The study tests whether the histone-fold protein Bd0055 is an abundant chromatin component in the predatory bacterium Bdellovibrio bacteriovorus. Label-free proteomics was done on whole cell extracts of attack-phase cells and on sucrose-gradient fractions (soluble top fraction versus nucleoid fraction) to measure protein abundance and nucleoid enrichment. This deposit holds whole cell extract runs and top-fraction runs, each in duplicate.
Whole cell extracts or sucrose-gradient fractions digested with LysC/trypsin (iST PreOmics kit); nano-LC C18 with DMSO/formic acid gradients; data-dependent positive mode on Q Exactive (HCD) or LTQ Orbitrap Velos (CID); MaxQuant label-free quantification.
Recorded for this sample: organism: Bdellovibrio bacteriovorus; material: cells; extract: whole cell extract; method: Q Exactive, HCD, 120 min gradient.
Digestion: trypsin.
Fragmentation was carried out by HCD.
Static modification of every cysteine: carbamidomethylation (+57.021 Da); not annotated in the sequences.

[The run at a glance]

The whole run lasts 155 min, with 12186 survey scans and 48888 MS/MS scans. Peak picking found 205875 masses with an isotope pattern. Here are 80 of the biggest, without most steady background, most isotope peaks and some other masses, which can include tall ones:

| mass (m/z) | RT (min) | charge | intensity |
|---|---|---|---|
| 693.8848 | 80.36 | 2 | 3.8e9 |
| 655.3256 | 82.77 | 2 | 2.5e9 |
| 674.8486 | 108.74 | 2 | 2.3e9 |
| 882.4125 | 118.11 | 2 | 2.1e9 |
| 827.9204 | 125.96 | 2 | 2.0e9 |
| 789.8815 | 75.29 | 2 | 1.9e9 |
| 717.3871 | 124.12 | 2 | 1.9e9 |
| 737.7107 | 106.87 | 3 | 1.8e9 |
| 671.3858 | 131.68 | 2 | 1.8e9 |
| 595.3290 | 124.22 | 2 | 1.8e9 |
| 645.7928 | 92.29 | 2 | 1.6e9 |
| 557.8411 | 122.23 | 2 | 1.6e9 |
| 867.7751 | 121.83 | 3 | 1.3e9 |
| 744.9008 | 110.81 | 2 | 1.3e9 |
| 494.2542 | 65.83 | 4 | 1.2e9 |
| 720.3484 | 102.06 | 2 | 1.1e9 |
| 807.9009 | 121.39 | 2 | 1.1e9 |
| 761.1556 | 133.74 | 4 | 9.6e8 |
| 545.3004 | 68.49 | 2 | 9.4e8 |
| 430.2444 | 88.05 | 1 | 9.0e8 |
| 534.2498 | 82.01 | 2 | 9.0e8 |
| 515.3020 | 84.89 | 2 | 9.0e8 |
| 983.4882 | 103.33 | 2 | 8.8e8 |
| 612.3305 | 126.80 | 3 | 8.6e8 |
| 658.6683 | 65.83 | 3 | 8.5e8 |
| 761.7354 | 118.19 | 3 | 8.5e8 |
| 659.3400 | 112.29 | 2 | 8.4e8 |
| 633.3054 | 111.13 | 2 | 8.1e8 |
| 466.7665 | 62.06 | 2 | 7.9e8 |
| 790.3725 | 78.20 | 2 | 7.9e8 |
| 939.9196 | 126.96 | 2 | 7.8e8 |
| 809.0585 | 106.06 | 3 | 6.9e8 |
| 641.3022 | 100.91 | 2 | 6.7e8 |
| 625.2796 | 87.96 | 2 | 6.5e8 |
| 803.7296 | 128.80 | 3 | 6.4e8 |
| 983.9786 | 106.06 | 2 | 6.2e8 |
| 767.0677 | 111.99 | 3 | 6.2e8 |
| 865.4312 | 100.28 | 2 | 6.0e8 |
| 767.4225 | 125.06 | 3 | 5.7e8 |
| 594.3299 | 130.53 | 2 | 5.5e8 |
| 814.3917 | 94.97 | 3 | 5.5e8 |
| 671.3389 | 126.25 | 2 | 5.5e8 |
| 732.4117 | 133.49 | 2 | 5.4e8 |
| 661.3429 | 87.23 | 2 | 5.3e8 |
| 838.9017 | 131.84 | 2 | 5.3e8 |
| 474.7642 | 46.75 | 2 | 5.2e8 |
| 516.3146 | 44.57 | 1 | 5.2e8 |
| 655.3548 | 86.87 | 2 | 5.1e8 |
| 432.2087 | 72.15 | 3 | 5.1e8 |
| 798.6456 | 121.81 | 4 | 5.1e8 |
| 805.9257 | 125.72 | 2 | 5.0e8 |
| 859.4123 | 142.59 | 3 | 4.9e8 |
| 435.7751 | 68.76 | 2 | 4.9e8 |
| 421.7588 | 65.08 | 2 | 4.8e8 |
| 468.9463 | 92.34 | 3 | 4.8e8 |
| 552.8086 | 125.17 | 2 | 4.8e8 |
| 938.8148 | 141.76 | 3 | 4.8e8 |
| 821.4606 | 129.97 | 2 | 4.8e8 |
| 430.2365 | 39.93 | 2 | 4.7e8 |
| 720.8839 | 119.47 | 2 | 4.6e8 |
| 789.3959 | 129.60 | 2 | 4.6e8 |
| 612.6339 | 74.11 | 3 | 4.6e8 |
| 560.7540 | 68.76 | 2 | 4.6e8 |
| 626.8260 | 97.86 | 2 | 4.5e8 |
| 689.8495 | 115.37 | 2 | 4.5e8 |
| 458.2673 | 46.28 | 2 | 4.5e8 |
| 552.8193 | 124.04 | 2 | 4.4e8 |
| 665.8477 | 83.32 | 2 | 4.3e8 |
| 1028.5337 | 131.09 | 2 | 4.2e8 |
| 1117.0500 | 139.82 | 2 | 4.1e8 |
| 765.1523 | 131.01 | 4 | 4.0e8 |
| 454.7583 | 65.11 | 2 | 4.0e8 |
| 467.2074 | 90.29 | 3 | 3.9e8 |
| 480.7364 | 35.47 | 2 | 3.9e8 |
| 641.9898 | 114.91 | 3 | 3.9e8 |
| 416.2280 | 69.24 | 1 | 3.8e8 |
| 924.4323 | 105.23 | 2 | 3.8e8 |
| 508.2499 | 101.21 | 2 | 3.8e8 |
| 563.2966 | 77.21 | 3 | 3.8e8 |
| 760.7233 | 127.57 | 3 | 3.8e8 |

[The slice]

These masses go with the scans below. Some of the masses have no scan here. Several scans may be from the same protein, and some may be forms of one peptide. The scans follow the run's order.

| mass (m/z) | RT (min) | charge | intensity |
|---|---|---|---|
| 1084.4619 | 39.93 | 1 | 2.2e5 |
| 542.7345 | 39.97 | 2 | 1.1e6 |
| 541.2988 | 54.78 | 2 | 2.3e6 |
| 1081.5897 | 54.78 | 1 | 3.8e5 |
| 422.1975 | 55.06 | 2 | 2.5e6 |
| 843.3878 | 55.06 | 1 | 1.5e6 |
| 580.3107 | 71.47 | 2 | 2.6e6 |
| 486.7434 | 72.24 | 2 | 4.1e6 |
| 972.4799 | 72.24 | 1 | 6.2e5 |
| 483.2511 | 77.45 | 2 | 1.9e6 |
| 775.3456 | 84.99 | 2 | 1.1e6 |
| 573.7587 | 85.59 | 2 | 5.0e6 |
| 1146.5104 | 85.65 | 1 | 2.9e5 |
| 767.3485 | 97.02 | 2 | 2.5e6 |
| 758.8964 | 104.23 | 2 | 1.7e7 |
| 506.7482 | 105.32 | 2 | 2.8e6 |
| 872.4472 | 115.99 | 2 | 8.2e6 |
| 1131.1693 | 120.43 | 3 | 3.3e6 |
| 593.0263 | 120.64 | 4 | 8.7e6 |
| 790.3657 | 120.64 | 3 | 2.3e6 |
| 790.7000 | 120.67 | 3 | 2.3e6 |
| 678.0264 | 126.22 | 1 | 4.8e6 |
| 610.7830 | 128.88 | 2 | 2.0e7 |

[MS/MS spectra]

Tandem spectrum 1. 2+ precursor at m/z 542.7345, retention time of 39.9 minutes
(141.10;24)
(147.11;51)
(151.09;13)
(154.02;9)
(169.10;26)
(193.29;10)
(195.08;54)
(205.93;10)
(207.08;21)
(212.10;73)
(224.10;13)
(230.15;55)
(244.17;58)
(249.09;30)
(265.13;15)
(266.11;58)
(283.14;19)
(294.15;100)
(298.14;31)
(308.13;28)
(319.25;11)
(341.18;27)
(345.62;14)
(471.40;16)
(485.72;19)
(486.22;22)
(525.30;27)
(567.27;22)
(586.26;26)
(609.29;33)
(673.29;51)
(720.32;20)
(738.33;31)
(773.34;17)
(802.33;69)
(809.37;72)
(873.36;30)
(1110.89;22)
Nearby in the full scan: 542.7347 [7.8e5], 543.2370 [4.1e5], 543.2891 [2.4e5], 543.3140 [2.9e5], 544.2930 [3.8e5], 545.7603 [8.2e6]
Assignment: NPAESYEM[+15.9949]K
P(correct): 99%
Fragment annotation:
(141.10;24) <int. PA-CO>
(147.11;51) <y1>
(151.09;13) <none>
(154.02;9) <none>
(169.10;26) <int. PA>
(193.29;10) <none>
(195.08;54) <b2-NH3>
(205.93;10) <none>
(207.08;21) <none>
(212.10;73) <b2>
(224.10;13) <none>
(230.15;55) <y2-CH4SO>
(244.17;58) <none>
(249.09;30) <none>
(265.13;15) <b3-H2O>
(266.11;58) <b3-NH3>
(283.14;19) <b3>
(294.15;100) <y2>
(298.14;31) <int. PAE>
(308.13;28) <none>
(319.25;11) <none>
(341.18;27) <none>
(345.62;14) <none>
(471.40;16) <none>
(485.72;19) <y8++>
(486.22;22) <y8++ iso1>
(525.30;27) <none>
(567.27;22) <none>
(586.26;26) <y4>
(609.29;33) <y5-CH4SO>
(673.29;51) <y5>
(720.32;20) <none>
(738.33;31) <y6-CH4SO>
(773.34;17) <none>
(802.33;69) <y6>
(809.37;72) <y7-CH4SO>
(873.36;30) <y7>
(1110.89;22) <none>

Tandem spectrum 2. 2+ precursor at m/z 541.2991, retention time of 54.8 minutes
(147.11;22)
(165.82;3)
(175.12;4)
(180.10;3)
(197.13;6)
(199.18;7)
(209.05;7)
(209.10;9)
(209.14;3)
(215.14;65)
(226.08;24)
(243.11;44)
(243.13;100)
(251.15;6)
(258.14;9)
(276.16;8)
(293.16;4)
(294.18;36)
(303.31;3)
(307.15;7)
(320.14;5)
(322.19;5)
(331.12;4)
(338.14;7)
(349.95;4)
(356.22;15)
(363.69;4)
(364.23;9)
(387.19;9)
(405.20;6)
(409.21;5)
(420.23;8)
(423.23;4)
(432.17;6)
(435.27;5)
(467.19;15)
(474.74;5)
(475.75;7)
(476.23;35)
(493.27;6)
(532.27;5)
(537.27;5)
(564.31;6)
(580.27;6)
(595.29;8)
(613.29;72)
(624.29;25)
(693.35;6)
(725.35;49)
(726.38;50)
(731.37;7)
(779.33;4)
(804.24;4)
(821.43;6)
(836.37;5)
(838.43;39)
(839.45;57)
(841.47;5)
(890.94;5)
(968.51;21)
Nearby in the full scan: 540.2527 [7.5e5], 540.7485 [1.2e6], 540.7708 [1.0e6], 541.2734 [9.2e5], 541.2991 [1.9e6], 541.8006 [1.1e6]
Assignment: LEIIHAEEK
P(correct): 99%
Fragment annotation:
(147.11;22) <y1>
(165.82;3) <none>
(175.12;4) <none>
(180.10;3) <none>
(197.13;6) <none>
(199.18;7) <none>
(209.05;7) <none>
(209.10;9) <int. HA>
(209.14;3) <none>
(215.14;65) <a2>
(226.08;24) <none>
(243.11;44) <none>
(243.13;100) <b2>
(251.15;6) <int. IH>
(258.14;9) <y2-H2O>
(276.16;8) <y2>
(293.16;4) <none>
(294.18;36) <none>
(303.31;3) <none>
(307.15;7) <y5++>
(320.14;5) <int. HAE-H2O>
(322.19;5) <int. IHA>
(331.12;4) <none>
(338.14;7) <int. HAE>
(349.95;4) <none>
(356.22;15) <b3>
(363.69;4) <y6++>
(364.23;9) <int. IIH>
(387.19;9) <y3-H2O>
(405.20;6) <y3>
(409.21;5) <none>
(420.23;8) <y7++>
(423.23;4) <none>
(432.17;6) <none>
(435.27;5) <int. IIHA>
(467.19;15) <int. HAEE>
(474.74;5) <none>
(475.75;7) <y8-H2O++>
(476.23;35) <y4>
(493.27;6) <int. EIIH>
(532.27;5) <none>
(537.27;5) <none>
(564.31;6) <none>
(580.27;6) <none>
(595.29;8) <y5-H2O>
(613.29;72) <y5>
(624.29;25) <none>
(693.35;6) <none>
(725.35;49) <none>
(726.38;50) <y6>
(731.37;7) <none>
(779.33;4) <none>
(804.24;4) <none>
(821.43;6) <none>
(836.37;5) <none>
(838.43;39) <none>
(839.45;57) <y7>
(841.47;5) <none>
(890.94;5) <none>
(968.51;21) <y8>

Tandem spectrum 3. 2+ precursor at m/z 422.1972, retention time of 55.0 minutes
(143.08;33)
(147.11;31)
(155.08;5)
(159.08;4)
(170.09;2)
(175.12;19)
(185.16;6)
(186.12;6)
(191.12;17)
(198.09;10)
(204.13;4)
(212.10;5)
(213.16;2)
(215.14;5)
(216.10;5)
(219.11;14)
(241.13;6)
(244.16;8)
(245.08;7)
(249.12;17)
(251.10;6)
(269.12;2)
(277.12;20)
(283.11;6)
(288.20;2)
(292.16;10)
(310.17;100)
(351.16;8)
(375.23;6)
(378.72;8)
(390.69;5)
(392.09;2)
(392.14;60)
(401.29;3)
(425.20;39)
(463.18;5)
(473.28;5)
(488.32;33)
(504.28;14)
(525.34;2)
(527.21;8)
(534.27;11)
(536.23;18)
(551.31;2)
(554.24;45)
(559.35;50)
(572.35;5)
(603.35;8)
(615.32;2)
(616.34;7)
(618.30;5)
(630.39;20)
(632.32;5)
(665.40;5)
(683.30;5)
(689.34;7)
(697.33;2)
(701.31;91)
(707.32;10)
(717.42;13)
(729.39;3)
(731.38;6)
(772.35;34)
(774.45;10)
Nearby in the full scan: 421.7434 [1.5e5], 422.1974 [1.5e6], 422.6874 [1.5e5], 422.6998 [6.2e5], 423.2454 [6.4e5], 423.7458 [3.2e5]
Assignment: AAFEDYK
P(correct): 99%
Fragment annotation:
(143.08;33) <b2>
(147.11;31) <y1>
(155.08;5) <none>
(159.08;4) <none>
(170.09;2) <none>
(175.12;19) <none>
(185.16;6) <none>
(186.12;6) <none>
(191.12;17) <int. AF-CO>
(198.09;10) <none>
(204.13;4) <none>
(212.10;5) <none>
(213.16;2) <none>
(215.14;5) <none>
(216.10;5) <none>
(219.11;14) <int. AF>
(241.13;6) <none>
(244.16;8) <none>
(245.08;7) <int. ED>
(249.12;17) <int. FE-CO>
(251.10;6) <none>
(269.12;2) <none>
(277.12;20) <int. FE>
(283.11;6) <none>
(288.20;2) <none>
(292.16;10) <y2-H2O>
(310.17;100) <y2>
(351.16;8) <y5++>
(375.23;6) <none>
(378.72;8) <none>
(390.69;5) <none>
(392.09;2) <none>
(392.14;60) <int. FED>
(401.29;3) <none>
(425.20;39) <y3>
(463.18;5) <int. AFED>
(473.28;5) <none>
(488.32;33) <none>
(504.28;14) <none>
(525.34;2) <none>
(527.21;8) <none>
(534.27;11) <none>
(536.23;18) <y4-H2O>
(551.31;2) <none>
(554.24;45) <y4>
(559.35;50) <none>
(572.35;5) <none>
(603.35;8) <none>
(615.32;2) <none>
(616.34;7) <none>
(618.30;5) <none>
(630.39;20) <none>
(632.32;5) <none>
(665.40;5) <none>
(683.30;5) <y5-H2O>
(689.34;7) <none>
(697.33;2) <none>
(701.31;91) <y5>
(707.32;10) <none>
(717.42;13) <none>
(729.39;3) <none>
(731.38;6) <none>
(772.35;34) <y6>
(774.45;10) <none>

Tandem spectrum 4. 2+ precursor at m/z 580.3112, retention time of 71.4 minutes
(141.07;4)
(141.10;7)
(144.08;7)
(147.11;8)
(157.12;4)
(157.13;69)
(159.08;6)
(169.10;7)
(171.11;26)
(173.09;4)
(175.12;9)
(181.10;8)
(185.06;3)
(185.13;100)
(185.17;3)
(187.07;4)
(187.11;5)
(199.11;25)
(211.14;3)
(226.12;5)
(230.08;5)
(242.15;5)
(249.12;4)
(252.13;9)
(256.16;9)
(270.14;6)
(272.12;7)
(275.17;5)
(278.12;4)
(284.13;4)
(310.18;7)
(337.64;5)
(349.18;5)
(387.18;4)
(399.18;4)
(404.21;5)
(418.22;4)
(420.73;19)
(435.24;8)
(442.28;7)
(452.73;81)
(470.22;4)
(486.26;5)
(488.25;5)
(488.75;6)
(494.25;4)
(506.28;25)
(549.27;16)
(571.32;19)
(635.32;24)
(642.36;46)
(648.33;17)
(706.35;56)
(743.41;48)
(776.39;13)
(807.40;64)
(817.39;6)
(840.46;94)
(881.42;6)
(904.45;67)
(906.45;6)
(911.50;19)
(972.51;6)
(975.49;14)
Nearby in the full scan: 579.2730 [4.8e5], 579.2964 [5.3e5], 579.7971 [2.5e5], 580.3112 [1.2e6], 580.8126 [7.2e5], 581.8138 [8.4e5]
Assignment: ALAPTAEALM[+15.9949]R
P(correct): 99%
Fragment annotation:
(141.07;4) <none>
(141.10;7) <int. AP-CO>
(144.08;7) <none>
(147.11;8) <none>
(157.12;4) <none>
(157.13;69) <a2>
(159.08;6) <none>
(169.10;7) <int. AP>
(171.11;26) <int. PT-CO>
(173.09;4) <int. TA>
(175.12;9) <y1>
(181.10;8) <int. PT-H2O>
(185.06;3) <none>
(185.13;100) <b2>
(185.17;3) <none>
(187.07;4) <none>
(187.11;5) <none>
(199.11;25) <int. PT>
(211.14;3) <none>
(226.12;5) <none>
(230.08;5) <none>
(242.15;5) <none>
(249.12;4) <none>
(252.13;9) <int. APT-H2O>
(256.16;9) <b3>
(270.14;6) <int. APT>
(272.12;7) <int. AEA>
(275.17;5) <none>
(278.12;4) <none>
(284.13;4) <none>
(310.18;7) <none>
(337.64;5) <none>
(349.18;5) <none>
(387.18;4) <none>
(399.18;4) <none>
(404.21;5) <y7++>
(418.22;4) <none>
(420.73;19) <y8-CH4SO++>
(435.24;8) <y3>
(442.28;7) <y4-CH4SO>
(452.73;81) <y8++>
(470.22;4) <int. PTAEA>
(486.26;5) <none>
(488.25;5) <y9++>
(488.75;6) <y9++ iso1>
(494.25;4) <none>
(506.28;25) <y4>
(549.27;16) <none>
(571.32;19) <y5-CH4SO>
(635.32;24) <y5>
(642.36;46) <y6-CH4SO>
(648.33;17) <none>
(706.35;56) <y6>
(743.41;48) <y7-CH4SO>
(776.39;13) <none>
(807.40;64) <y7>
(817.39;6) <none>
(840.46;94) <y8-CH4SO>
(881.42;6) <none>
(904.45;67) <y8>
(906.45;6) <none>
(911.50;19) <y9-CH4SO>
(972.51;6) <none>
(975.49;14) <y9>

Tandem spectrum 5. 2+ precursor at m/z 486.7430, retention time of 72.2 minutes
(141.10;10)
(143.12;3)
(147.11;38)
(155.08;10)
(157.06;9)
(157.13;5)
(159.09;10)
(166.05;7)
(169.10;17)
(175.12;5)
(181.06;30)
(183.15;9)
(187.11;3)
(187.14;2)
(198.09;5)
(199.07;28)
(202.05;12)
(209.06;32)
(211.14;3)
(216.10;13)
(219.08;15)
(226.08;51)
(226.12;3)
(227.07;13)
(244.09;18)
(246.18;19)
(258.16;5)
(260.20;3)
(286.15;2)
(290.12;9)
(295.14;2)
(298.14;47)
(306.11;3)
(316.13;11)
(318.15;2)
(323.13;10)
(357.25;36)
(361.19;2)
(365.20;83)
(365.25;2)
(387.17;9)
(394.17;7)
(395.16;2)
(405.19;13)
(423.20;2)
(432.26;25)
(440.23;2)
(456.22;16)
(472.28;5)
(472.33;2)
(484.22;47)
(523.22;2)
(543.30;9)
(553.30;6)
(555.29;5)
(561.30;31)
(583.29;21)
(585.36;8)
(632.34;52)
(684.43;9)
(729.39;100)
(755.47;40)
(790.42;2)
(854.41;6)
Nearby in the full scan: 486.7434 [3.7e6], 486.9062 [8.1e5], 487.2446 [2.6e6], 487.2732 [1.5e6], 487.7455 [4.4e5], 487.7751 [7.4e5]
Assignment: ENPAEWVK
P(correct): 99%
Fragment annotation:
(141.10;10) <int. PA-CO>
(143.12;3) <none>
(147.11;38) <y1>
(155.08;10) <none>
(157.06;9) <none>
(157.13;5) <none>
(159.09;10) <imm(W)>
(166.05;7) <none>
(169.10;17) <int. PA>
(175.12;5) <none>
(181.06;30) <none>
(183.15;9) <none>
(187.11;3) <none>
(187.14;2) <none>
(198.09;5) <none>
(199.07;28) <none>
(202.05;12) <none>
(209.06;32) <none>
(211.14;3) <none>
(216.10;13) <a2>
(219.08;15) <none>
(226.08;51) <b2-H2O>
(226.12;3) <none>
(227.07;13) <b2-NH3>
(244.09;18) <b2>
(246.18;19) <y2>
(258.16;5) <int. WV-CO>
(260.20;3) <none>
(286.15;2) <int. WV>
(290.12;9) <none>
(295.14;2) <none>
(298.14;47) <int. PAE>
(306.11;3) <none>
(316.13;11) <int. EW>
(318.15;2) <none>
(323.13;10) <b3-H2O>
(357.25;36) <none>
(361.19;2) <none>
(365.20;83) <y6++>
(365.25;2) <none>
(387.17;9) <int. AEW>
(394.17;7) <b4-H2O>
(395.16;2) <b4-NH3>
(405.19;13) <none>
(423.20;2) <none>
(432.26;25) <y3>
(440.23;2) <none>
(456.22;16) <none>
(472.28;5) <none>
(472.33;2) <none>
(484.22;47) <int. PAEW>
(523.22;2) <b5-H2O>
(543.30;9) <y4-H2O>
(553.30;6) <none>
(555.29;5) <none>
(561.30;31) <y4>
(583.29;21) <int. PAEWV>
(585.36;8) <none>
(632.34;52) <y5>
(684.43;9) <none>
(729.39;100) <y6>
(755.47;40) <none>
(790.42;2) <none>
(854.41;6) <none>

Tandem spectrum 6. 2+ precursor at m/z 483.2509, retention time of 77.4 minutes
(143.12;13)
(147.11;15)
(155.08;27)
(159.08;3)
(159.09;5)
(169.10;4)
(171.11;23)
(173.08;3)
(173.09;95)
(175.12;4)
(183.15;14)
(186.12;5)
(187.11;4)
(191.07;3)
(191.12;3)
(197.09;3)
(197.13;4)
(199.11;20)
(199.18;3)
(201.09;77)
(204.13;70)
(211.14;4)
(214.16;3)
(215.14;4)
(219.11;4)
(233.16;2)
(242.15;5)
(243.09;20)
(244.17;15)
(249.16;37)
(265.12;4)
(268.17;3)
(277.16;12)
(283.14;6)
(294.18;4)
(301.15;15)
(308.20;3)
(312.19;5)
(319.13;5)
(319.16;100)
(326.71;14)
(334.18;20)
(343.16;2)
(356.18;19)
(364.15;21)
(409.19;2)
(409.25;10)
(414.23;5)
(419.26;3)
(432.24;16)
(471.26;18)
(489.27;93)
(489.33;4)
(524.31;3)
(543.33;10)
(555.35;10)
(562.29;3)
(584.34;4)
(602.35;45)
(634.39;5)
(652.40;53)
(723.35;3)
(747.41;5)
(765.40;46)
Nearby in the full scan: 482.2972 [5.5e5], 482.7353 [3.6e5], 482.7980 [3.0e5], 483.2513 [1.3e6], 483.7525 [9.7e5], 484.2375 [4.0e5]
Assignment: AEYLGLN[+0.9840]GK
P(correct): 99%
Fragment annotation:
(143.12;13) <int. LG-CO>
(147.11;15) <y1>
(155.08;27) <none>
(159.08;3) <none>
(159.09;5) <none>
(169.10;4) <none>
(171.11;23) <int. LG>
(173.08;3) <none>
(173.09;95) <a2>
(175.12;4) <none>
(183.15;14) <none>
(186.12;5) <y2-H2O>
(187.11;4) <y2-NH3>
(191.07;3) <none>
(191.12;3) <none>
(197.09;3) <none>
(197.13;4) <none>
(199.11;20) <none>
(199.18;3) <none>
(201.09;77) <b2>
(204.13;70) <y2>
(211.14;4) <none>
(214.16;3) <none>
(215.14;4) <none>
(219.11;4) <none>
(233.16;2) <none>
(242.15;5) <none>
(243.09;20) <none>
(244.17;15) <none>
(249.16;37) <int. YL-CO>
(265.12;4) <none>
(268.17;3) <none>
(277.16;12) <int. YL>
(283.14;6) <none>
(294.18;4) <none>
(301.15;15) <y3-H2O>
(308.20;3) <none>
(312.19;5) <none>
(319.13;5) <none>
(319.16;100) <y3>
(326.71;14) <none>
(334.18;20) <int. YLG>
(343.16;2) <none>
(356.18;19) <none>
(364.15;21) <b3>
(409.19;2) <none>
(409.25;10) <none>
(414.23;5) <y4-H2O>
(419.26;3) <none>
(432.24;16) <y4>
(471.26;18) <none>
(489.27;93) <y5>
(489.33;4) <none>
(524.31;3) <none>
(543.33;10) <none>
(555.35;10) <none>
(562.29;3) <none>
(584.34;4) <none>
(602.35;45) <y6>
(634.39;5) <none>
(652.40;53) <none>
(723.35;3) <none>
(747.41;5) <none>
(765.40;46) <none>

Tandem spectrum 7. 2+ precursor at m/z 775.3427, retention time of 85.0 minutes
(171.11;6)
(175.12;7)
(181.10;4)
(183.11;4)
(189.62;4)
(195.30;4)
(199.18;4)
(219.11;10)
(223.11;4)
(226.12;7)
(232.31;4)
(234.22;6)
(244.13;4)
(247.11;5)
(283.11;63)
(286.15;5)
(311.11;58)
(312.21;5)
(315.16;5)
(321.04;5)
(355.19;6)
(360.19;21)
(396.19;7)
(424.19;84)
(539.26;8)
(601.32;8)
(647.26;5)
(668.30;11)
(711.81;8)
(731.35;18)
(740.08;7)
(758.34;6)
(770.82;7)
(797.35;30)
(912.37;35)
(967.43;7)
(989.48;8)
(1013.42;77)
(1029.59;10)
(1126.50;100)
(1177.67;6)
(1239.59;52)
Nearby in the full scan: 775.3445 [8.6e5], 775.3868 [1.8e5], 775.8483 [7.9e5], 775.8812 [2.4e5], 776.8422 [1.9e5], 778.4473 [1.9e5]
Assignment: M[+15.9949]YILTDEENSYR
P(correct): 99%
Fragment annotation:
(171.11;6) <none>
(175.12;7) <y1>
(181.10;4) <none>
(183.11;4) <none>
(189.62;4) <none>
(195.30;4) <none>
(199.18;4) <none>
(219.11;10) <none>
(223.11;4) <none>
(226.12;7) <none>
(232.31;4) <none>
(234.22;6) <none>
(244.13;4) <none>
(247.11;5) <b2-CH4SO>
(283.11;63) <a2>
(286.15;5) <none>
(311.11;58) <b2>
(312.21;5) <none>
(315.16;5) <none>
(321.04;5) <none>
(355.19;6) <none>
(360.19;21) <b3-CH4SO>
(396.19;7) <a3>
(424.19;84) <b3>
(539.26;8) <y4>
(601.32;8) <none>
(647.26;5) <none>
(668.30;11) <y5>
(711.81;8) <none>
(731.35;18) <none>
(740.08;7) <none>
(758.34;6) <none>
(770.82;7) <none>
(797.35;30) <y6>
(912.37;35) <y7>
(967.43;7) <none>
(989.48;8) <none>
(1013.42;77) <y8>
(1029.59;10) <none>
(1126.50;100) <y9>
(1177.67;6) <none>
(1239.59;52) <y10>

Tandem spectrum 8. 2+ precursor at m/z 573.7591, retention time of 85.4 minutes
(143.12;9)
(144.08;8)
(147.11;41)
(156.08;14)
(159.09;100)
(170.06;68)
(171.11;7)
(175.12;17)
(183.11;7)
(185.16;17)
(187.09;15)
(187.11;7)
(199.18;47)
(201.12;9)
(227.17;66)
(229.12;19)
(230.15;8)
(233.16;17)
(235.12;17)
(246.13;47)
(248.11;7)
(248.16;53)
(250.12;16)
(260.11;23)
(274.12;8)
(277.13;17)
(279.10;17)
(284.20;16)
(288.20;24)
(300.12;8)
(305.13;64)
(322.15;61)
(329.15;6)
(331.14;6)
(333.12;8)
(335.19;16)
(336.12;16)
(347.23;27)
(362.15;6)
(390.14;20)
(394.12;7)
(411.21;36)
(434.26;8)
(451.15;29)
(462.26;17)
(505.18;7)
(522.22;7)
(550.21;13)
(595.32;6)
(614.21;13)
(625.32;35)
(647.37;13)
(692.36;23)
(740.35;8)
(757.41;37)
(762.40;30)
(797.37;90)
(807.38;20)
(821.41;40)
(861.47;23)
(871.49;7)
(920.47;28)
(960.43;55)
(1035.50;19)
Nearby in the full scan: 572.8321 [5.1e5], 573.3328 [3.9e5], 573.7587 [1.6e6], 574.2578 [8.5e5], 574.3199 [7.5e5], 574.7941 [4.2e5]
Assignment: WYGDYDVTK
P(correct): 99%
Fragment annotation:
(143.12;9) <none>
(144.08;8) <none>
(147.11;41) <y1>
(156.08;14) <none>
(159.09;100) <imm(W)>
(170.06;68) <none>
(171.11;7) <none>
(175.12;17) <none>
(183.11;7) <none>
(185.16;17) <none>
(187.09;15) <none>
(187.11;7) <none>
(199.18;47) <none>
(201.12;9) <none>
(227.17;66) <none>
(229.12;19) <none>
(230.15;8) <y2-H2O>
(233.16;17) <none>
(235.12;17) <none>
(246.13;47) <none>
(248.11;7) <none>
(248.16;53) <y2>
(250.12;16) <none>
(260.11;23) <none>
(274.12;8) <none>
(277.13;17) <none>
(279.10;17) <none>
(284.20;16) <none>
(288.20;24) <none>
(300.12;8) <none>
(305.13;64) <none>
(322.15;61) <a2>
(329.15;6) <none>
(331.14;6) <none>
(333.12;8) <none>
(335.19;16) <none>
(336.12;16) <int. YGD>
(347.23;27) <y3>
(362.15;6) <none>
(390.14;20) <none>
(394.12;7) <int. DYD>
(411.21;36) <none>
(434.26;8) <none>
(451.15;29) <int. GDYD>
(462.26;17) <y4>
(505.18;7) <none>
(522.22;7) <none>
(550.21;13) <none>
(595.32;6) <none>
(614.21;13) <none>
(625.32;35) <y5>
(647.37;13) <none>
(692.36;23) <none>
(740.35;8) <y6>
(757.41;37) <none>
(762.40;30) <none>
(797.37;90) <y7>
(807.38;20) <none>
(821.41;40) <none>
(861.47;23) <none>
(871.49;7) <none>
(920.47;28) <none>
(960.43;55) <y8>
(1035.50;19) <none>

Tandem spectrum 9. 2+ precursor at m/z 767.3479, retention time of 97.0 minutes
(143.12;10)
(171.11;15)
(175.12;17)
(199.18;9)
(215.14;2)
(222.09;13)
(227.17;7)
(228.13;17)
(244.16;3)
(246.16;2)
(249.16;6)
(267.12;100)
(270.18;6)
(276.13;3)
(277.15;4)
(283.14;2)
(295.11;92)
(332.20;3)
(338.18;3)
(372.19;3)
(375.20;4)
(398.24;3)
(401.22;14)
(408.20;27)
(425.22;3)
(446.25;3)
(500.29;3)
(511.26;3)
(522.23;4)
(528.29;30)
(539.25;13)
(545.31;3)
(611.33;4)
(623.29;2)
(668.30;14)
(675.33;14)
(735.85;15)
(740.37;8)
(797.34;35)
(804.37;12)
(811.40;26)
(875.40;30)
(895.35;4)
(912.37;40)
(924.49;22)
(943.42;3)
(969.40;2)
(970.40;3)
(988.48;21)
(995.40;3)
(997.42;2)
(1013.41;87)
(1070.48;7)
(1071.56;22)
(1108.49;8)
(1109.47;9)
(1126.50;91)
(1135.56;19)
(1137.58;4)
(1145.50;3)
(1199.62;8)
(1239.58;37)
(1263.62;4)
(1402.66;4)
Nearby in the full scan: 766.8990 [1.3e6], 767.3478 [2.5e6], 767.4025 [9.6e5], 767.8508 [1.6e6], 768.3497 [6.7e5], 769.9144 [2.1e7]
Against scan 7, this peptide measures about 15.99 Da lighter. Recurring here: scan 7's y1, y4, y5, y6, y7, y8, y9 and y10. Moved by the same mass: that scan's b2 to 295.11, b3 to 408.20.
Assignment: MYILTDEENSYR
P(correct): 99%
Fragment annotation:
(143.12;10) <none>
(171.11;15) <none>
(175.12;17) <y1>
(199.18;9) <int. IL-CO>
(215.14;2) <int. LT>
(222.09;13) <none>
(227.17;7) <int. IL>
(228.13;17) <none>
(244.16;3) <none>
(246.16;2) <none>
(249.16;6) <int. YI-CO>
(267.12;100) <a2>
(270.18;6) <none>
(276.13;3) <none>
(277.15;4) <int. YI>
(283.14;2) <none>
(295.11;92) <b2>
(332.20;3) <none>
(338.18;3) <y2>
(372.19;3) <none>
(375.20;4) <none>
(398.24;3) <none>
(401.22;14) <none>
(408.20;27) <b3>
(425.22;3) <y3>
(446.25;3) <none>
(500.29;3) <none>
(511.26;3) <none>
(522.23;4) <y4-NH3>
(528.29;30) <none>
(539.25;13) <y4>
(545.31;3) <none>
(611.33;4) <none>
(623.29;2) <none>
(668.30;14) <y5>
(675.33;14) <none>
(735.85;15) <none>
(740.37;8) <none>
(797.34;35) <y6>
(804.37;12) <none>
(811.40;26) <none>
(875.40;30) <none>
(895.35;4) <y7-NH3>
(912.37;40) <y7>
(924.49;22) <none>
(943.42;3) <none>
(969.40;2) <none>
(970.40;3) <none>
(988.48;21) <none>
(995.40;3) <y8-H2O>
(997.42;2) <none>
(1013.41;87) <y8>
(1070.48;7) <none>
(1071.56;22) <none>
(1108.49;8) <y9-H2O>
(1109.47;9) <b9>
(1126.50;91) <y9>
(1135.56;19) <none>
(1137.58;4) <none>
(1145.50;3) <none>
(1199.62;8) <none>
(1239.58;37) <y10>
(1263.62;4) <none>
(1402.66;4) <y11>
Further peaks fit a co-eluting peptide: AVVQFLAEM[+15.9949]PGQAR (2+, m/z 766.90): 171.11: b2, 246.16: y2, 270.18: b3, 398.24: b4, 528.29: y5, 545.31: b5, 675.33: y6, 804.37: y7, 875.40: y8, 988.48: y9, 1135.56: y10, 1263.62: y11

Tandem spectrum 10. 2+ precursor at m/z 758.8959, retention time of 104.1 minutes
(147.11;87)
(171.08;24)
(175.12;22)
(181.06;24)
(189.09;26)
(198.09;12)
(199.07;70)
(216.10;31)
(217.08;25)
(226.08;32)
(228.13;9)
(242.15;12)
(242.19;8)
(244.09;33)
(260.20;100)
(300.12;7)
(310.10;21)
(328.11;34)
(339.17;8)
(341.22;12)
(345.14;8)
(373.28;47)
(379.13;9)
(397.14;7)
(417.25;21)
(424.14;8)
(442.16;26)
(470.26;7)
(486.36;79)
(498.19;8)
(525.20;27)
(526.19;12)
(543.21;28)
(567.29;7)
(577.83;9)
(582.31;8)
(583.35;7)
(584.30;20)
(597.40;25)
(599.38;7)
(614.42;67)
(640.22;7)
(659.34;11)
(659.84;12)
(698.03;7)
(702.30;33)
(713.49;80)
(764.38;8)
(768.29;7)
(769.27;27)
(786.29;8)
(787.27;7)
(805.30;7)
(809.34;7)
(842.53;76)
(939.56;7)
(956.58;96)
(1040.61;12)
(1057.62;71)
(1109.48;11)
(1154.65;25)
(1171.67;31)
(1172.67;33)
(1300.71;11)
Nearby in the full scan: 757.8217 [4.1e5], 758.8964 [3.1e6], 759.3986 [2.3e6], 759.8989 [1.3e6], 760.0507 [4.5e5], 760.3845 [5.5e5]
Assignment: ESENTNEVQLLLK
P(correct): 99%
Fragment annotation:
(147.11;87) <y1>
(171.08;24) <none>
(175.12;22) <none>
(181.06;24) <none>
(189.09;26) <a2>
(198.09;12) <int. NT-H2O>
(199.07;70) <b2-H2O>
(216.10;31) <int. NT>
(217.08;25) <b2>
(226.08;32) <int. EN-H2O>
(228.13;9) <int. VQ>
(242.15;12) <int. QL>
(242.19;8) <y2-H2O>
(244.09;33) <int. EN>
(260.20;100) <y2>
(300.12;7) <none>
(310.10;21) <none>
(328.11;34) <b3-H2O>
(339.17;8) <none>
(341.22;12) <int. VQL>
(345.14;8) <int. ENT>
(373.28;47) <y3>
(379.13;9) <none>
(397.14;7) <none>
(417.25;21) <none>
(424.14;8) <none>
(442.16;26) <b4-H2O>
(470.26;7) <none>
(486.36;79) <y4>
(498.19;8) <none>
(525.20;27) <none>
(526.19;12) <none>
(543.21;28) <b5-H2O>
(567.29;7) <none>
(577.83;9) <y10-NH3++>
(582.31;8) <none>
(583.35;7) <none>
(584.30;20) <none>
(597.40;25) <y5-NH3>
(599.38;7) <none>
(614.42;67) <y5>
(640.22;7) <none>
(659.34;11) <none>
(659.84;12) <none>
(698.03;7) <none>
(702.30;33) <none>
(713.49;80) <y6>
(764.38;8) <none>
(768.29;7) <none>
(769.27;27) <none>
(786.29;8) <b7-H2O>
(787.27;7) <b7-NH3>
(805.30;7) <none>
(809.34;7) <none>
(842.53;76) <y7>
(939.56;7) <y8-NH3>
(956.58;96) <y8>
(1040.61;12) <y9-NH3>
(1057.62;71) <y9>
(1109.48;11) <none>
(1154.65;25) <y10-NH3>
(1171.67;31) <y10>
(1172.67;33) <y10 iso1>
(1300.71;11) <y11>

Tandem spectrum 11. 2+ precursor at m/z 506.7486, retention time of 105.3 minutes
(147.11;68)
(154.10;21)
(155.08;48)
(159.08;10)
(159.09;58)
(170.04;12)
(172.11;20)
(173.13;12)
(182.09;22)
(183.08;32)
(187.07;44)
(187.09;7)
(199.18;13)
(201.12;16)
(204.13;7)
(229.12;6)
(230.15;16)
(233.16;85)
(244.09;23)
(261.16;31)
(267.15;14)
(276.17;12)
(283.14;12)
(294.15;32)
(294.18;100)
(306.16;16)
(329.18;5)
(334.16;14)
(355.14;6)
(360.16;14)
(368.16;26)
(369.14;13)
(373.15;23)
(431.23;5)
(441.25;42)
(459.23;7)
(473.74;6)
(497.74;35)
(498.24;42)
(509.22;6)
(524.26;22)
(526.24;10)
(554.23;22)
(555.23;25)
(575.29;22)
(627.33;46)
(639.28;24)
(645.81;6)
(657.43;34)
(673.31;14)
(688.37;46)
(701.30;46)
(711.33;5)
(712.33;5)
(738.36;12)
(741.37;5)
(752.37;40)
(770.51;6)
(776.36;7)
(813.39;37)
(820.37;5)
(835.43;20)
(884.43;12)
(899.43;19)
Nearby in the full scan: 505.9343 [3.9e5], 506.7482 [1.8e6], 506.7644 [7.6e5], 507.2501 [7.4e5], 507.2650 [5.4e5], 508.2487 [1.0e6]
Assignment: QAGEWFFK
P(correct): 99%
Fragment annotation:
(147.11;68) <y1>
(154.10;21) <none>
(155.08;48) <none>
(159.08;10) <int. GE-CO>
(159.09;58) <imm(W)>
(170.04;12) <none>
(172.11;20) <a2>
(173.13;12) <none>
(182.09;22) <b2-H2O>
(183.08;32) <b2-NH3>
(187.07;44) <int. GE>
(187.09;7) <none>
(199.18;13) <none>
(201.12;16) <none>
(204.13;7) <none>
(229.12;6) <none>
(230.15;16) <none>
(233.16;85) <none>
(244.09;23) <none>
(261.16;31) <none>
(267.15;14) <none>
(276.17;12) <y2-H2O>
(283.14;12) <none>
(294.15;32) <none>
(294.18;100) <y2>
(306.16;16) <int. WF-CO>
(329.18;5) <none>
(334.16;14) <int. WF>
(355.14;6) <int. GEW-H2O>
(360.16;14) <none>
(368.16;26) <b4-H2O>
(369.14;13) <b4-NH3>
(373.15;23) <int. GEW>
(431.23;5) <none>
(441.25;42) <y3>
(459.23;7) <none>
(473.74;6) <none>
(497.74;35) <precursor-H2O++>
(498.24;42) <precursor-H2O++ iso1>
(509.22;6) <none>
(524.26;22) <none>
(526.24;10) <none>
(554.23;22) <b5-H2O>
(555.23;25) <none>
(575.29;22) <none>
(627.33;46) <y4>
(639.28;24) <none>
(645.81;6) <none>
(657.43;34) <none>
(673.31;14) <none>
(688.37;46) <none>
(701.30;46) <b6-H2O>
(711.33;5) <none>
(712.33;5) <none>
(738.36;12) <y5-H2O>
(741.37;5) <none>
(752.37;40) <none>
(770.51;6) <none>
(776.36;7) <none>
(813.39;37) <y6>
(820.37;5) <none>
(835.43;20) <none>
(884.43;12) <y7>
(899.43;19) <none>
Further peaks fit a co-eluting peptide: IFLDMVM[+15.9949]K (2+, m/z 506.76): 261.16: b2, 294.15: y2, 524.26: y4, 639.28: y5, 752.37: y6, 899.43: y7

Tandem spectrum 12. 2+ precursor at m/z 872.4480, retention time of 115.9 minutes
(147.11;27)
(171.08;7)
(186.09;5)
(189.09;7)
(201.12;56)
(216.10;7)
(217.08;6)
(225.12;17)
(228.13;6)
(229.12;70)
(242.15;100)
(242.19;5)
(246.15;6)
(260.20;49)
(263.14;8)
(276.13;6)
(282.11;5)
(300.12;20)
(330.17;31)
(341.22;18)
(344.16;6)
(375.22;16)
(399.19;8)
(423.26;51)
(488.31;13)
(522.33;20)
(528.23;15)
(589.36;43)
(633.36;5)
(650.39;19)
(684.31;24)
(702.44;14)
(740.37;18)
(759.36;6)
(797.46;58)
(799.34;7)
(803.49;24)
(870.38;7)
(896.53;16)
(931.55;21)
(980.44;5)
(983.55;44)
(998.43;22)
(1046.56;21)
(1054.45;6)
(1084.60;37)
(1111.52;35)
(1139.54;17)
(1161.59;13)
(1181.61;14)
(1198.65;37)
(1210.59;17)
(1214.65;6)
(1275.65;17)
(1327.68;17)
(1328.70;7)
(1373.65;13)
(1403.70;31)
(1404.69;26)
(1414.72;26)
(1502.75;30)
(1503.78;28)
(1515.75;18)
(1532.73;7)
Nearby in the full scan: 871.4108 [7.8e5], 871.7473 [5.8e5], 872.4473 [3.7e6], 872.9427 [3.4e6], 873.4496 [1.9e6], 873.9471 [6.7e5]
Assignment: VETSENTSVFQVYLK
P(correct): 99%
Fragment annotation:
(147.11;27) <y1>
(171.08;7) <int. TS-H2O>
(186.09;5) <none>
(189.09;7) <int. TS>
(201.12;56) <a2>
(216.10;7) <int. NT>
(217.08;6) <int. SE>
(225.12;17) <none>
(228.13;6) <int. QV>
(229.12;70) <b2>
(242.15;100) <none>
(242.19;5) <y2-H2O>
(246.15;6) <none>
(260.20;49) <y2>
(263.14;8) <int. VY>
(276.13;6) <int. FQ>
(282.11;5) <none>
(300.12;20) <none>
(330.17;31) <b3>
(341.22;18) <none>
(344.16;6) <none>
(375.22;16) <none>
(399.19;8) <b4-H2O>
(423.26;51) <y3>
(488.31;13) <none>
(522.33;20) <y4>
(528.23;15) <b5-H2O>
(589.36;43) <none>
(633.36;5) <y5-NH3>
(650.39;19) <y5>
(684.31;24) <none>
(702.44;14) <none>
(740.37;18) <none>
(759.36;6) <none>
(797.46;58) <y6>
(799.34;7) <none>
(803.49;24) <none>
(870.38;7) <none>
(896.53;16) <y7>
(931.55;21) <none>
(980.44;5) <none>
(983.55;44) <y8>
(998.43;22) <none>
(1046.56;21) <none>
(1054.45;6) <none>
(1084.60;37) <y9>
(1111.52;35) <none>
(1139.54;17) <none>
(1161.59;13) <none>
(1181.61;14) <y10-NH3>
(1198.65;37) <y10>
(1210.59;17) <none>
(1214.65;6) <none>
(1275.65;17) <none>
(1327.68;17) <y11>
(1328.70;7) <none>
(1373.65;13) <none>
(1403.70;31) <none>
(1404.69;26) <none>
(1414.72;26) <y12>
(1502.75;30) <none>
(1503.78;28) <none>
(1515.75;18) <y13>
(1532.73;7) <none>

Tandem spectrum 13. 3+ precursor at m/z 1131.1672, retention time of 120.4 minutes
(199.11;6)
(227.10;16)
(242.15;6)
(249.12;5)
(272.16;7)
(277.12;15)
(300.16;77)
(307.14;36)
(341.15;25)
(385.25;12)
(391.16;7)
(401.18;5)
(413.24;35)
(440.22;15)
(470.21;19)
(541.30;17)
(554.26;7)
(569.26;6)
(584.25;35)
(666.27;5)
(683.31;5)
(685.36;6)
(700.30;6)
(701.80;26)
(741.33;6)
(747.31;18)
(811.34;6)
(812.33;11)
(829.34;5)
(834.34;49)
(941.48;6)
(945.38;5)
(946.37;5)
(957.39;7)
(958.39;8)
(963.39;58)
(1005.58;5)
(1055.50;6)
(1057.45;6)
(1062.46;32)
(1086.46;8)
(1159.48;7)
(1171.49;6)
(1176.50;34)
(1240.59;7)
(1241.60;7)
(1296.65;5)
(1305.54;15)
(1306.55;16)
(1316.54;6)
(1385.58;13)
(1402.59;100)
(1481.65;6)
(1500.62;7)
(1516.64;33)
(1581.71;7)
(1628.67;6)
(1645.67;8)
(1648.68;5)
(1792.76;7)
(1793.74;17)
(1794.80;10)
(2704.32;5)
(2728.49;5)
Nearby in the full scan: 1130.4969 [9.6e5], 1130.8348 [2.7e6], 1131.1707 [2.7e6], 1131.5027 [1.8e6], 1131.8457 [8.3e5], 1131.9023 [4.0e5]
Assignment: ADIIQGSQQNNAEEVFENPENVESYNYCK with an M+2 precursor
P(correct): 95%
Fragment annotation:
(199.11;6) <int. PE-CO>
(227.10;16) <int. PE>
(242.15;6) <int. IQ>
(249.12;5) <int. FE-CO>
(272.16;7) <a3>
(277.12;15) <int. FE>
(300.16;77) <b3>
(307.14;36) <y2>
(341.15;25) <int. ENP>
(385.25;12) <a4>
(391.16;7) <int. FEN>
(401.18;5) <int. QGSQ>
(413.24;35) <b4>
(440.22;15) <int. PENV>
(470.21;19) <y3>
(541.30;17) <b5>
(554.26;7) <none>
(569.26;6) <int. PENVE>
(584.25;35) <y4>
(666.27;5) <none>
(683.31;5) <none>
(685.36;6) <none>
(700.30;6) <none>
(701.80;26) <y11++>
(741.33;6) <none>
(747.31;18) <y5>
(811.34;6) <none>
(812.33;11) <none>
(829.34;5) <none>
(834.34;49) <y6>
(941.48;6) <b9>
(945.38;5) <y7-H2O>
(946.37;5) <y7-NH3>
(957.39;7) <none>
(958.39;8) <none>
(963.39;58) <y7>
(1005.58;5) <none>
(1055.50;6) <none>
(1057.45;6) <none>
(1062.46;32) <y8>
(1086.46;8) <none>
(1159.48;7) <y9-NH3>
(1171.49;6) <none>
(1176.50;34) <y9>
(1240.59;7) <b12>
(1241.60;7) <b12 iso1>
(1296.65;5) <none>
(1305.54;15) <y10>
(1306.55;16) <y10 iso1>
(1316.54;6) <none>
(1385.58;13) <y11-NH3>
(1402.59;100) <y11>
(1481.65;6) <b14-NH3>
(1500.62;7) <none>
(1516.64;33) <y12>
(1581.71;7) <none>
(1628.67;6) <none>
(1645.67;8) <y13>
(1648.68;5) <none>
(1792.76;7) <y14>
(1793.74;17) <none>
(1794.80;10) <none>
(2704.32;5) <none>
(2728.49;5) <none>

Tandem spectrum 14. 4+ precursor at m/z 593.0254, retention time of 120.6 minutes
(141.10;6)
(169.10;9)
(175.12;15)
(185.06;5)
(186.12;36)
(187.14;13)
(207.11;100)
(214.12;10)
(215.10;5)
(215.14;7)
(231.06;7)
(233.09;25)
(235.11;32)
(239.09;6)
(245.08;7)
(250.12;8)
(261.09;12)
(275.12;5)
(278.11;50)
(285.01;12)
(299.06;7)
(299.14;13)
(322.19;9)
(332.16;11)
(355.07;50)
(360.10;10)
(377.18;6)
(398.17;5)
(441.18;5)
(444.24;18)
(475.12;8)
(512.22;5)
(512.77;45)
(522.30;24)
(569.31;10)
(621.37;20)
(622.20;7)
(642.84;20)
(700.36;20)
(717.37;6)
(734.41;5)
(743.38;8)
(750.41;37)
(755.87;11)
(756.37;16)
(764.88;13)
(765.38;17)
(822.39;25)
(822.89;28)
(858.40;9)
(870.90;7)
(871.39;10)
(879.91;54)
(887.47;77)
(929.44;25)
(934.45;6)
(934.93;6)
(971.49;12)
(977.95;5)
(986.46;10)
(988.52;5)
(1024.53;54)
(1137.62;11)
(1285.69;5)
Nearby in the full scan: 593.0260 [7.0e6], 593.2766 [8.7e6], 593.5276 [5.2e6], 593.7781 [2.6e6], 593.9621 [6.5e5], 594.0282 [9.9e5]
Assignment: AYYNVDDEDFIHHEVSLFR
P(correct): 99%
Fragment annotation:
(141.10;6) <none>
(169.10;9) <none>
(175.12;15) <y1>
(185.06;5) <none>
(186.12;36) <int. NV-CO>
(187.14;13) <none>
(207.11;100) <a2>
(214.12;10) <int. NV>
(215.10;5) <int. VD>
(215.14;7) <none>
(231.06;7) <int. DD>
(233.09;25) <none>
(235.11;32) <b2>
(239.09;6) <none>
(245.08;7) <int. DE>
(250.12;8) <int. YN-CO>
(261.09;12) <none>
(275.12;5) <int. HH>
(278.11;50) <int. YN>
(285.01;12) <none>
(299.06;7) <none>
(299.14;13) <none>
(322.19;9) <y2>
(332.16;11) <none>
(355.07;50) <none>
(360.10;10) <int. DDE>
(377.18;6) <int. YNV>
(398.17;5) <b3>
(441.18;5) <int. YYN>
(444.24;18) <y7++>
(475.12;8) <none>
(512.22;5) <b4>
(512.77;45) <y8++>
(522.30;24) <y4>
(569.31;10) <y9++>
(621.37;20) <y5>
(622.20;7) <none>
(642.84;20) <y10++>
(700.36;20) <y11++>
(717.37;6) <none>
(734.41;5) <none>
(743.38;8) <none>
(750.41;37) <y6>
(755.87;11) <y12-H2O++>
(756.37;16) <y12-H2O++ iso1>
(764.88;13) <y12++>
(765.38;17) <y12++ iso1>
(822.39;25) <y13++>
(822.89;28) <y13++ iso1>
(858.40;9) <none>
(870.90;7) <y14-H2O++>
(871.39;10) <y14-NH3++>
(879.91;54) <y14++>
(887.47;77) <y7>
(929.44;25) <y15++>
(934.45;6) <none>
(934.93;6) <none>
(971.49;12) <none>
(977.95;5) <y16-NH3++>
(986.46;10) <y16++>
(988.52;5) <none>
(1024.53;54) <y8>
(1137.62;11) <y9>
(1285.69;5) <none>

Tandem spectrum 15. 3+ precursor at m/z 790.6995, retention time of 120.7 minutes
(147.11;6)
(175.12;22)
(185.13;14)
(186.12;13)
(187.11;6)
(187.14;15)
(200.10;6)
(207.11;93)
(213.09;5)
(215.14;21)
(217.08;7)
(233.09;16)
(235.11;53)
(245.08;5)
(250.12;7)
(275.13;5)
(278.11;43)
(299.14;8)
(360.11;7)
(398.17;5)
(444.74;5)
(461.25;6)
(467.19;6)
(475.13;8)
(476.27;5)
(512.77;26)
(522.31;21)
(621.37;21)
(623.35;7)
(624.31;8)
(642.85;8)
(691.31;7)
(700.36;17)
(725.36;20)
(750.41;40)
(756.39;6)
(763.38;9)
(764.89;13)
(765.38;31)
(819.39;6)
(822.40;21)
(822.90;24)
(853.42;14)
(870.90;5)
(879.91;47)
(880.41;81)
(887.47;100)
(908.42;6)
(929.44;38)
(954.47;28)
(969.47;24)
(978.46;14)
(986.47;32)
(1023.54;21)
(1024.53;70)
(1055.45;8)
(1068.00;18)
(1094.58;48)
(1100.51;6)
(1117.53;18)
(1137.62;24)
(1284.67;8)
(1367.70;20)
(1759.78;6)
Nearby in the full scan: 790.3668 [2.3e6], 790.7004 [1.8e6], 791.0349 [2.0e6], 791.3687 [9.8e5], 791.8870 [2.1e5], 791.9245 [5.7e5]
Assignment: AYYNVDDEDFIHHEVSLFR with an M+1 precursor
P(correct): 99%
Fragment annotation:
(147.11;6) <none>
(175.12;22) <y1>
(185.13;14) <none>
(186.12;13) <none>
(187.11;6) <int. VS>
(187.14;15) <none>
(200.10;6) <none>
(207.11;93) <a2>
(213.09;5) <none>
(215.14;21) <none>
(217.08;7) <int. DE-CO>
(233.09;16) <none>
(235.11;53) <b2>
(245.08;5) <int. DE>
(250.12;7) <int. YN-CO>
(275.13;5) <int. HH>
(278.11;43) <int. YN>
(299.14;8) <none>
(360.11;7) <int. DDE>
(398.17;5) <b3>
(444.74;5) <none>
(461.25;6) <none>
(467.19;6) <none>
(475.13;8) <int. DDED>
(476.27;5) <none>
(512.77;26) <y8++>
(522.31;21) <y4>
(621.37;21) <y5>
(623.35;7) <none>
(624.31;8) <none>
(642.85;8) <y10++>
(691.31;7) <none>
(700.36;17) <y11++>
(725.36;20) <none>
(750.41;40) <y6>
(756.39;6) <none>
(763.38;9) <none>
(764.89;13) <y12++>
(765.38;31) <none>
(819.39;6) <none>
(822.40;21) <y13++>
(822.90;24) <none>
(853.42;14) <none>
(870.90;5) <y14-H2O++>
(879.91;47) <y14++>
(880.41;81) <y14++ iso1>
(887.47;100) <y7>
(908.42;6) <none>
(929.44;38) <y15++>
(954.47;28) <none>
(969.47;24) <none>
(978.46;14) <none>
(986.47;32) <y16++>
(1023.54;21) <none>
(1024.53;70) <y8>
(1055.45;8) <none>
(1068.00;18) <y17++>
(1094.58;48) <none>
(1100.51;6) <none>
(1117.53;18) <none>
(1137.62;24) <y9>
(1284.67;8) <y10>
(1367.70;20) <none>
(1759.78;6) <none>

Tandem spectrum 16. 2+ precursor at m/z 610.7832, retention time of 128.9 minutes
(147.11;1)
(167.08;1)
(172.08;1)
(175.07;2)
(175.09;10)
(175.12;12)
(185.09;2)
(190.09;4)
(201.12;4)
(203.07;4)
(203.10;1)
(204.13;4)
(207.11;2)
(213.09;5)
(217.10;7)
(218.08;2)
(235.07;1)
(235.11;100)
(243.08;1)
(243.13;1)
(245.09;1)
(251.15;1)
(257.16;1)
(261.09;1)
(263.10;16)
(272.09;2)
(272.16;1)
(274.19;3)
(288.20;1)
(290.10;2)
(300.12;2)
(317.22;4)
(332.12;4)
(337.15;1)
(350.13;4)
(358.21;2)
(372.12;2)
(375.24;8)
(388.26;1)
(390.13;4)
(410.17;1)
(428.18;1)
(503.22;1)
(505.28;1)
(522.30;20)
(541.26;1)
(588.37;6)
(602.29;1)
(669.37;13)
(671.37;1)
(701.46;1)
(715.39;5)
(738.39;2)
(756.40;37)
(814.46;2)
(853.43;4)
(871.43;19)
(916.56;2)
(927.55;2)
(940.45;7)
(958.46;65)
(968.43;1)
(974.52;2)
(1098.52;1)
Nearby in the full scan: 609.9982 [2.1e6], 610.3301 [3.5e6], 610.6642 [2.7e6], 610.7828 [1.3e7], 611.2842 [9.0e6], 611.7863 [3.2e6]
Assignment: DFSDSFFTVR
P(correct): 99%
Fragment annotation:
(147.11;1) <none>
(167.08;1) <none>
(172.08;1) <none>
(175.07;2) <int. SD-CO>
(175.09;10) <none>
(175.12;12) <y1>
(185.09;2) <none>
(190.09;4) <none>
(201.12;4) <int. TV>
(203.07;4) <int. SD>
(203.10;1) <none>
(204.13;4) <none>
(207.11;2) <none>
(213.09;5) <none>
(217.10;7) <none>
(218.08;2) <none>
(235.07;1) <none>
(235.11;100) <a2>
(243.08;1) <none>
(243.13;1) <none>
(245.09;1) <b2-H2O>
(251.15;1) <none>
(257.16;1) <y2-NH3>
(261.09;1) <none>
(263.10;16) <b2>
(272.09;2) <int. SDS-H2O>
(272.16;1) <none>
(274.19;3) <y2>
(288.20;1) <none>
(290.10;2) <int. SDS>
(300.12;2) <none>
(317.22;4) <none>
(332.12;4) <b3-H2O>
(337.15;1) <none>
(350.13;4) <b3>
(358.21;2) <y3-NH3>
(372.12;2) <none>
(375.24;8) <y3>
(388.26;1) <none>
(390.13;4) <none>
(410.17;1) <none>
(428.18;1) <none>
(503.22;1) <none>
(505.28;1) <y4-NH3>
(522.30;20) <y4>
(541.26;1) <none>
(588.37;6) <none>
(602.29;1) <none>
(669.37;13) <y5>
(671.37;1) <none>
(701.46;1) <none>
(715.39;5) <none>
(738.39;2) <none>
(756.40;37) <y6>
(814.46;2) <none>
(853.43;4) <y7-H2O>
(871.43;19) <y7>
(916.56;2) <none>
(927.55;2) <none>
(940.45;7) <y8-H2O>
(958.46;65) <y8>
(968.43;1) <none>
(974.52;2) <none>
(1098.52;1) <none>

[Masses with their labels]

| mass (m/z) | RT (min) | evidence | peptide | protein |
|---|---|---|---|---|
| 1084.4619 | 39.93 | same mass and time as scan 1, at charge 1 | NPAESYEM[+15.9949]K | Uncharacterized protein TP-0789 domain-containing protein (Q6MIJ7) |
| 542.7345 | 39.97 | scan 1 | NPAESYEM[+15.9949]K | Uncharacterized protein TP-0789 domain-containing protein (Q6MIJ7) |
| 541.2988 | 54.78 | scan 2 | LEIIHAEEK | YchJ-like middle NTF2-like domain-containing protein (Q6MNE2) |
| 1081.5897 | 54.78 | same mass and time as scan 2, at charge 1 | LEIIHAEEK | YchJ-like middle NTF2-like domain-containing protein (Q6MNE2) |
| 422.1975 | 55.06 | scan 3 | AAFEDYK | Uncharacterized protein TP-0789 domain-containing protein (Q6MIJ7) |
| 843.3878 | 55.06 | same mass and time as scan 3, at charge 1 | AAFEDYK | Uncharacterized protein TP-0789 domain-containing protein (Q6MIJ7) |
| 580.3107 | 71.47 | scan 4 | ALAPTAEALM[+15.9949]R | YchJ-like middle NTF2-like domain-containing protein (Q6MNE2) |
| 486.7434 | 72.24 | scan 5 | ENPAEWVK | Uncharacterized protein TP-0789 domain-containing protein (Q6MIJ7) |
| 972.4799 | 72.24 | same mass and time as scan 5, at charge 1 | ENPAEWVK | Uncharacterized protein TP-0789 domain-containing protein (Q6MIJ7) |
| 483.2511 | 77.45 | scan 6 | AEYLGLN[+0.9840]GK | Uncharacterized protein TP-0789 domain-containing protein (Q6MIJ7) |
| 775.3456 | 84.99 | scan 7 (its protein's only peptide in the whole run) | M[+15.9949]YILTDEENSYR | HD-GYP domain-containing protein (Q6MM30) (rests on one peptide) |
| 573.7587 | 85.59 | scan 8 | WYGDYDVTK | Uncharacterized protein TP-0789 domain-containing protein (Q6MIJ7) |
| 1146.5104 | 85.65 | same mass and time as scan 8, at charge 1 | WYGDYDVTK | Uncharacterized protein TP-0789 domain-containing protein (Q6MIJ7) |
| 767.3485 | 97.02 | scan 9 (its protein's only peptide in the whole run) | MYILTDEENSYR | HD-GYP domain-containing protein (Q6MM30) (rests on one peptide) |
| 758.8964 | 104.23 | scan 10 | ESENTNEVQLLLK | Uncharacterized protein TP-0789 domain-containing protein (Q6MIJ7) |
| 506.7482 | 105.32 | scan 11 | QAGEWFFK | YchJ-like middle NTF2-like domain-containing protein (Q6MNE2) |
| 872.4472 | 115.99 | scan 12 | VETSENTSVFQVYLK | Uncharacterized protein TP-0789 domain-containing protein (Q6MIJ7) |
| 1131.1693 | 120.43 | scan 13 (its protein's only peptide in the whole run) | ADIIQGSQQNNAEEVFENPENVESYNYCK with an M+2 precursor | HD-GYP domain-containing protein (Q6MM30) (rests on one peptide) |
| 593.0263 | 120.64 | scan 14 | AYYNVDDEDFIHHEVSLFR | YchJ-like middle NTF2-like domain-containing protein (Q6MNE2) |
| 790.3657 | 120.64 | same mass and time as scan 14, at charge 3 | AYYNVDDEDFIHHEVSLFR | YchJ-like middle NTF2-like domain-containing protein (Q6MNE2) |
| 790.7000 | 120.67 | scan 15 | AYYNVDDEDFIHHEVSLFR with an M+1 precursor | YchJ-like middle NTF2-like domain-containing protein (Q6MNE2) |
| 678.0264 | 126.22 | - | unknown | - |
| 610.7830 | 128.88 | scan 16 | DFSDSFFTVR | Uncharacterized protein TP-0789 domain-containing protein (Q6MIJ7) |

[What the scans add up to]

- Scans 1, 3, 5, 6, 8, 10, 12 and 16: 8 peptides of Uncharacterized protein TP-0789 domain-containing protein (Bd3159, Q6MIJ7). These scans cover residues 19-26, 33-41, 44-58, 118-139, 164-172, 178-184 and 216-225 of its 231 residues.
- Scans 2, 4, 11, 14 and 15: 4 peptides of YchJ-like middle NTF2-like domain-containing protein (Bd1316, Q6MNE2). These scans cover residues 23-33, 76-84, 94-112 and 114-121 of its 131 residues.
- Scans 7, 9 and 13: 2 peptides of HD-GYP domain-containing protein (Bd1817, Q6MM30). These scans cover residues 55-66 and 89-117 of its 308 residues.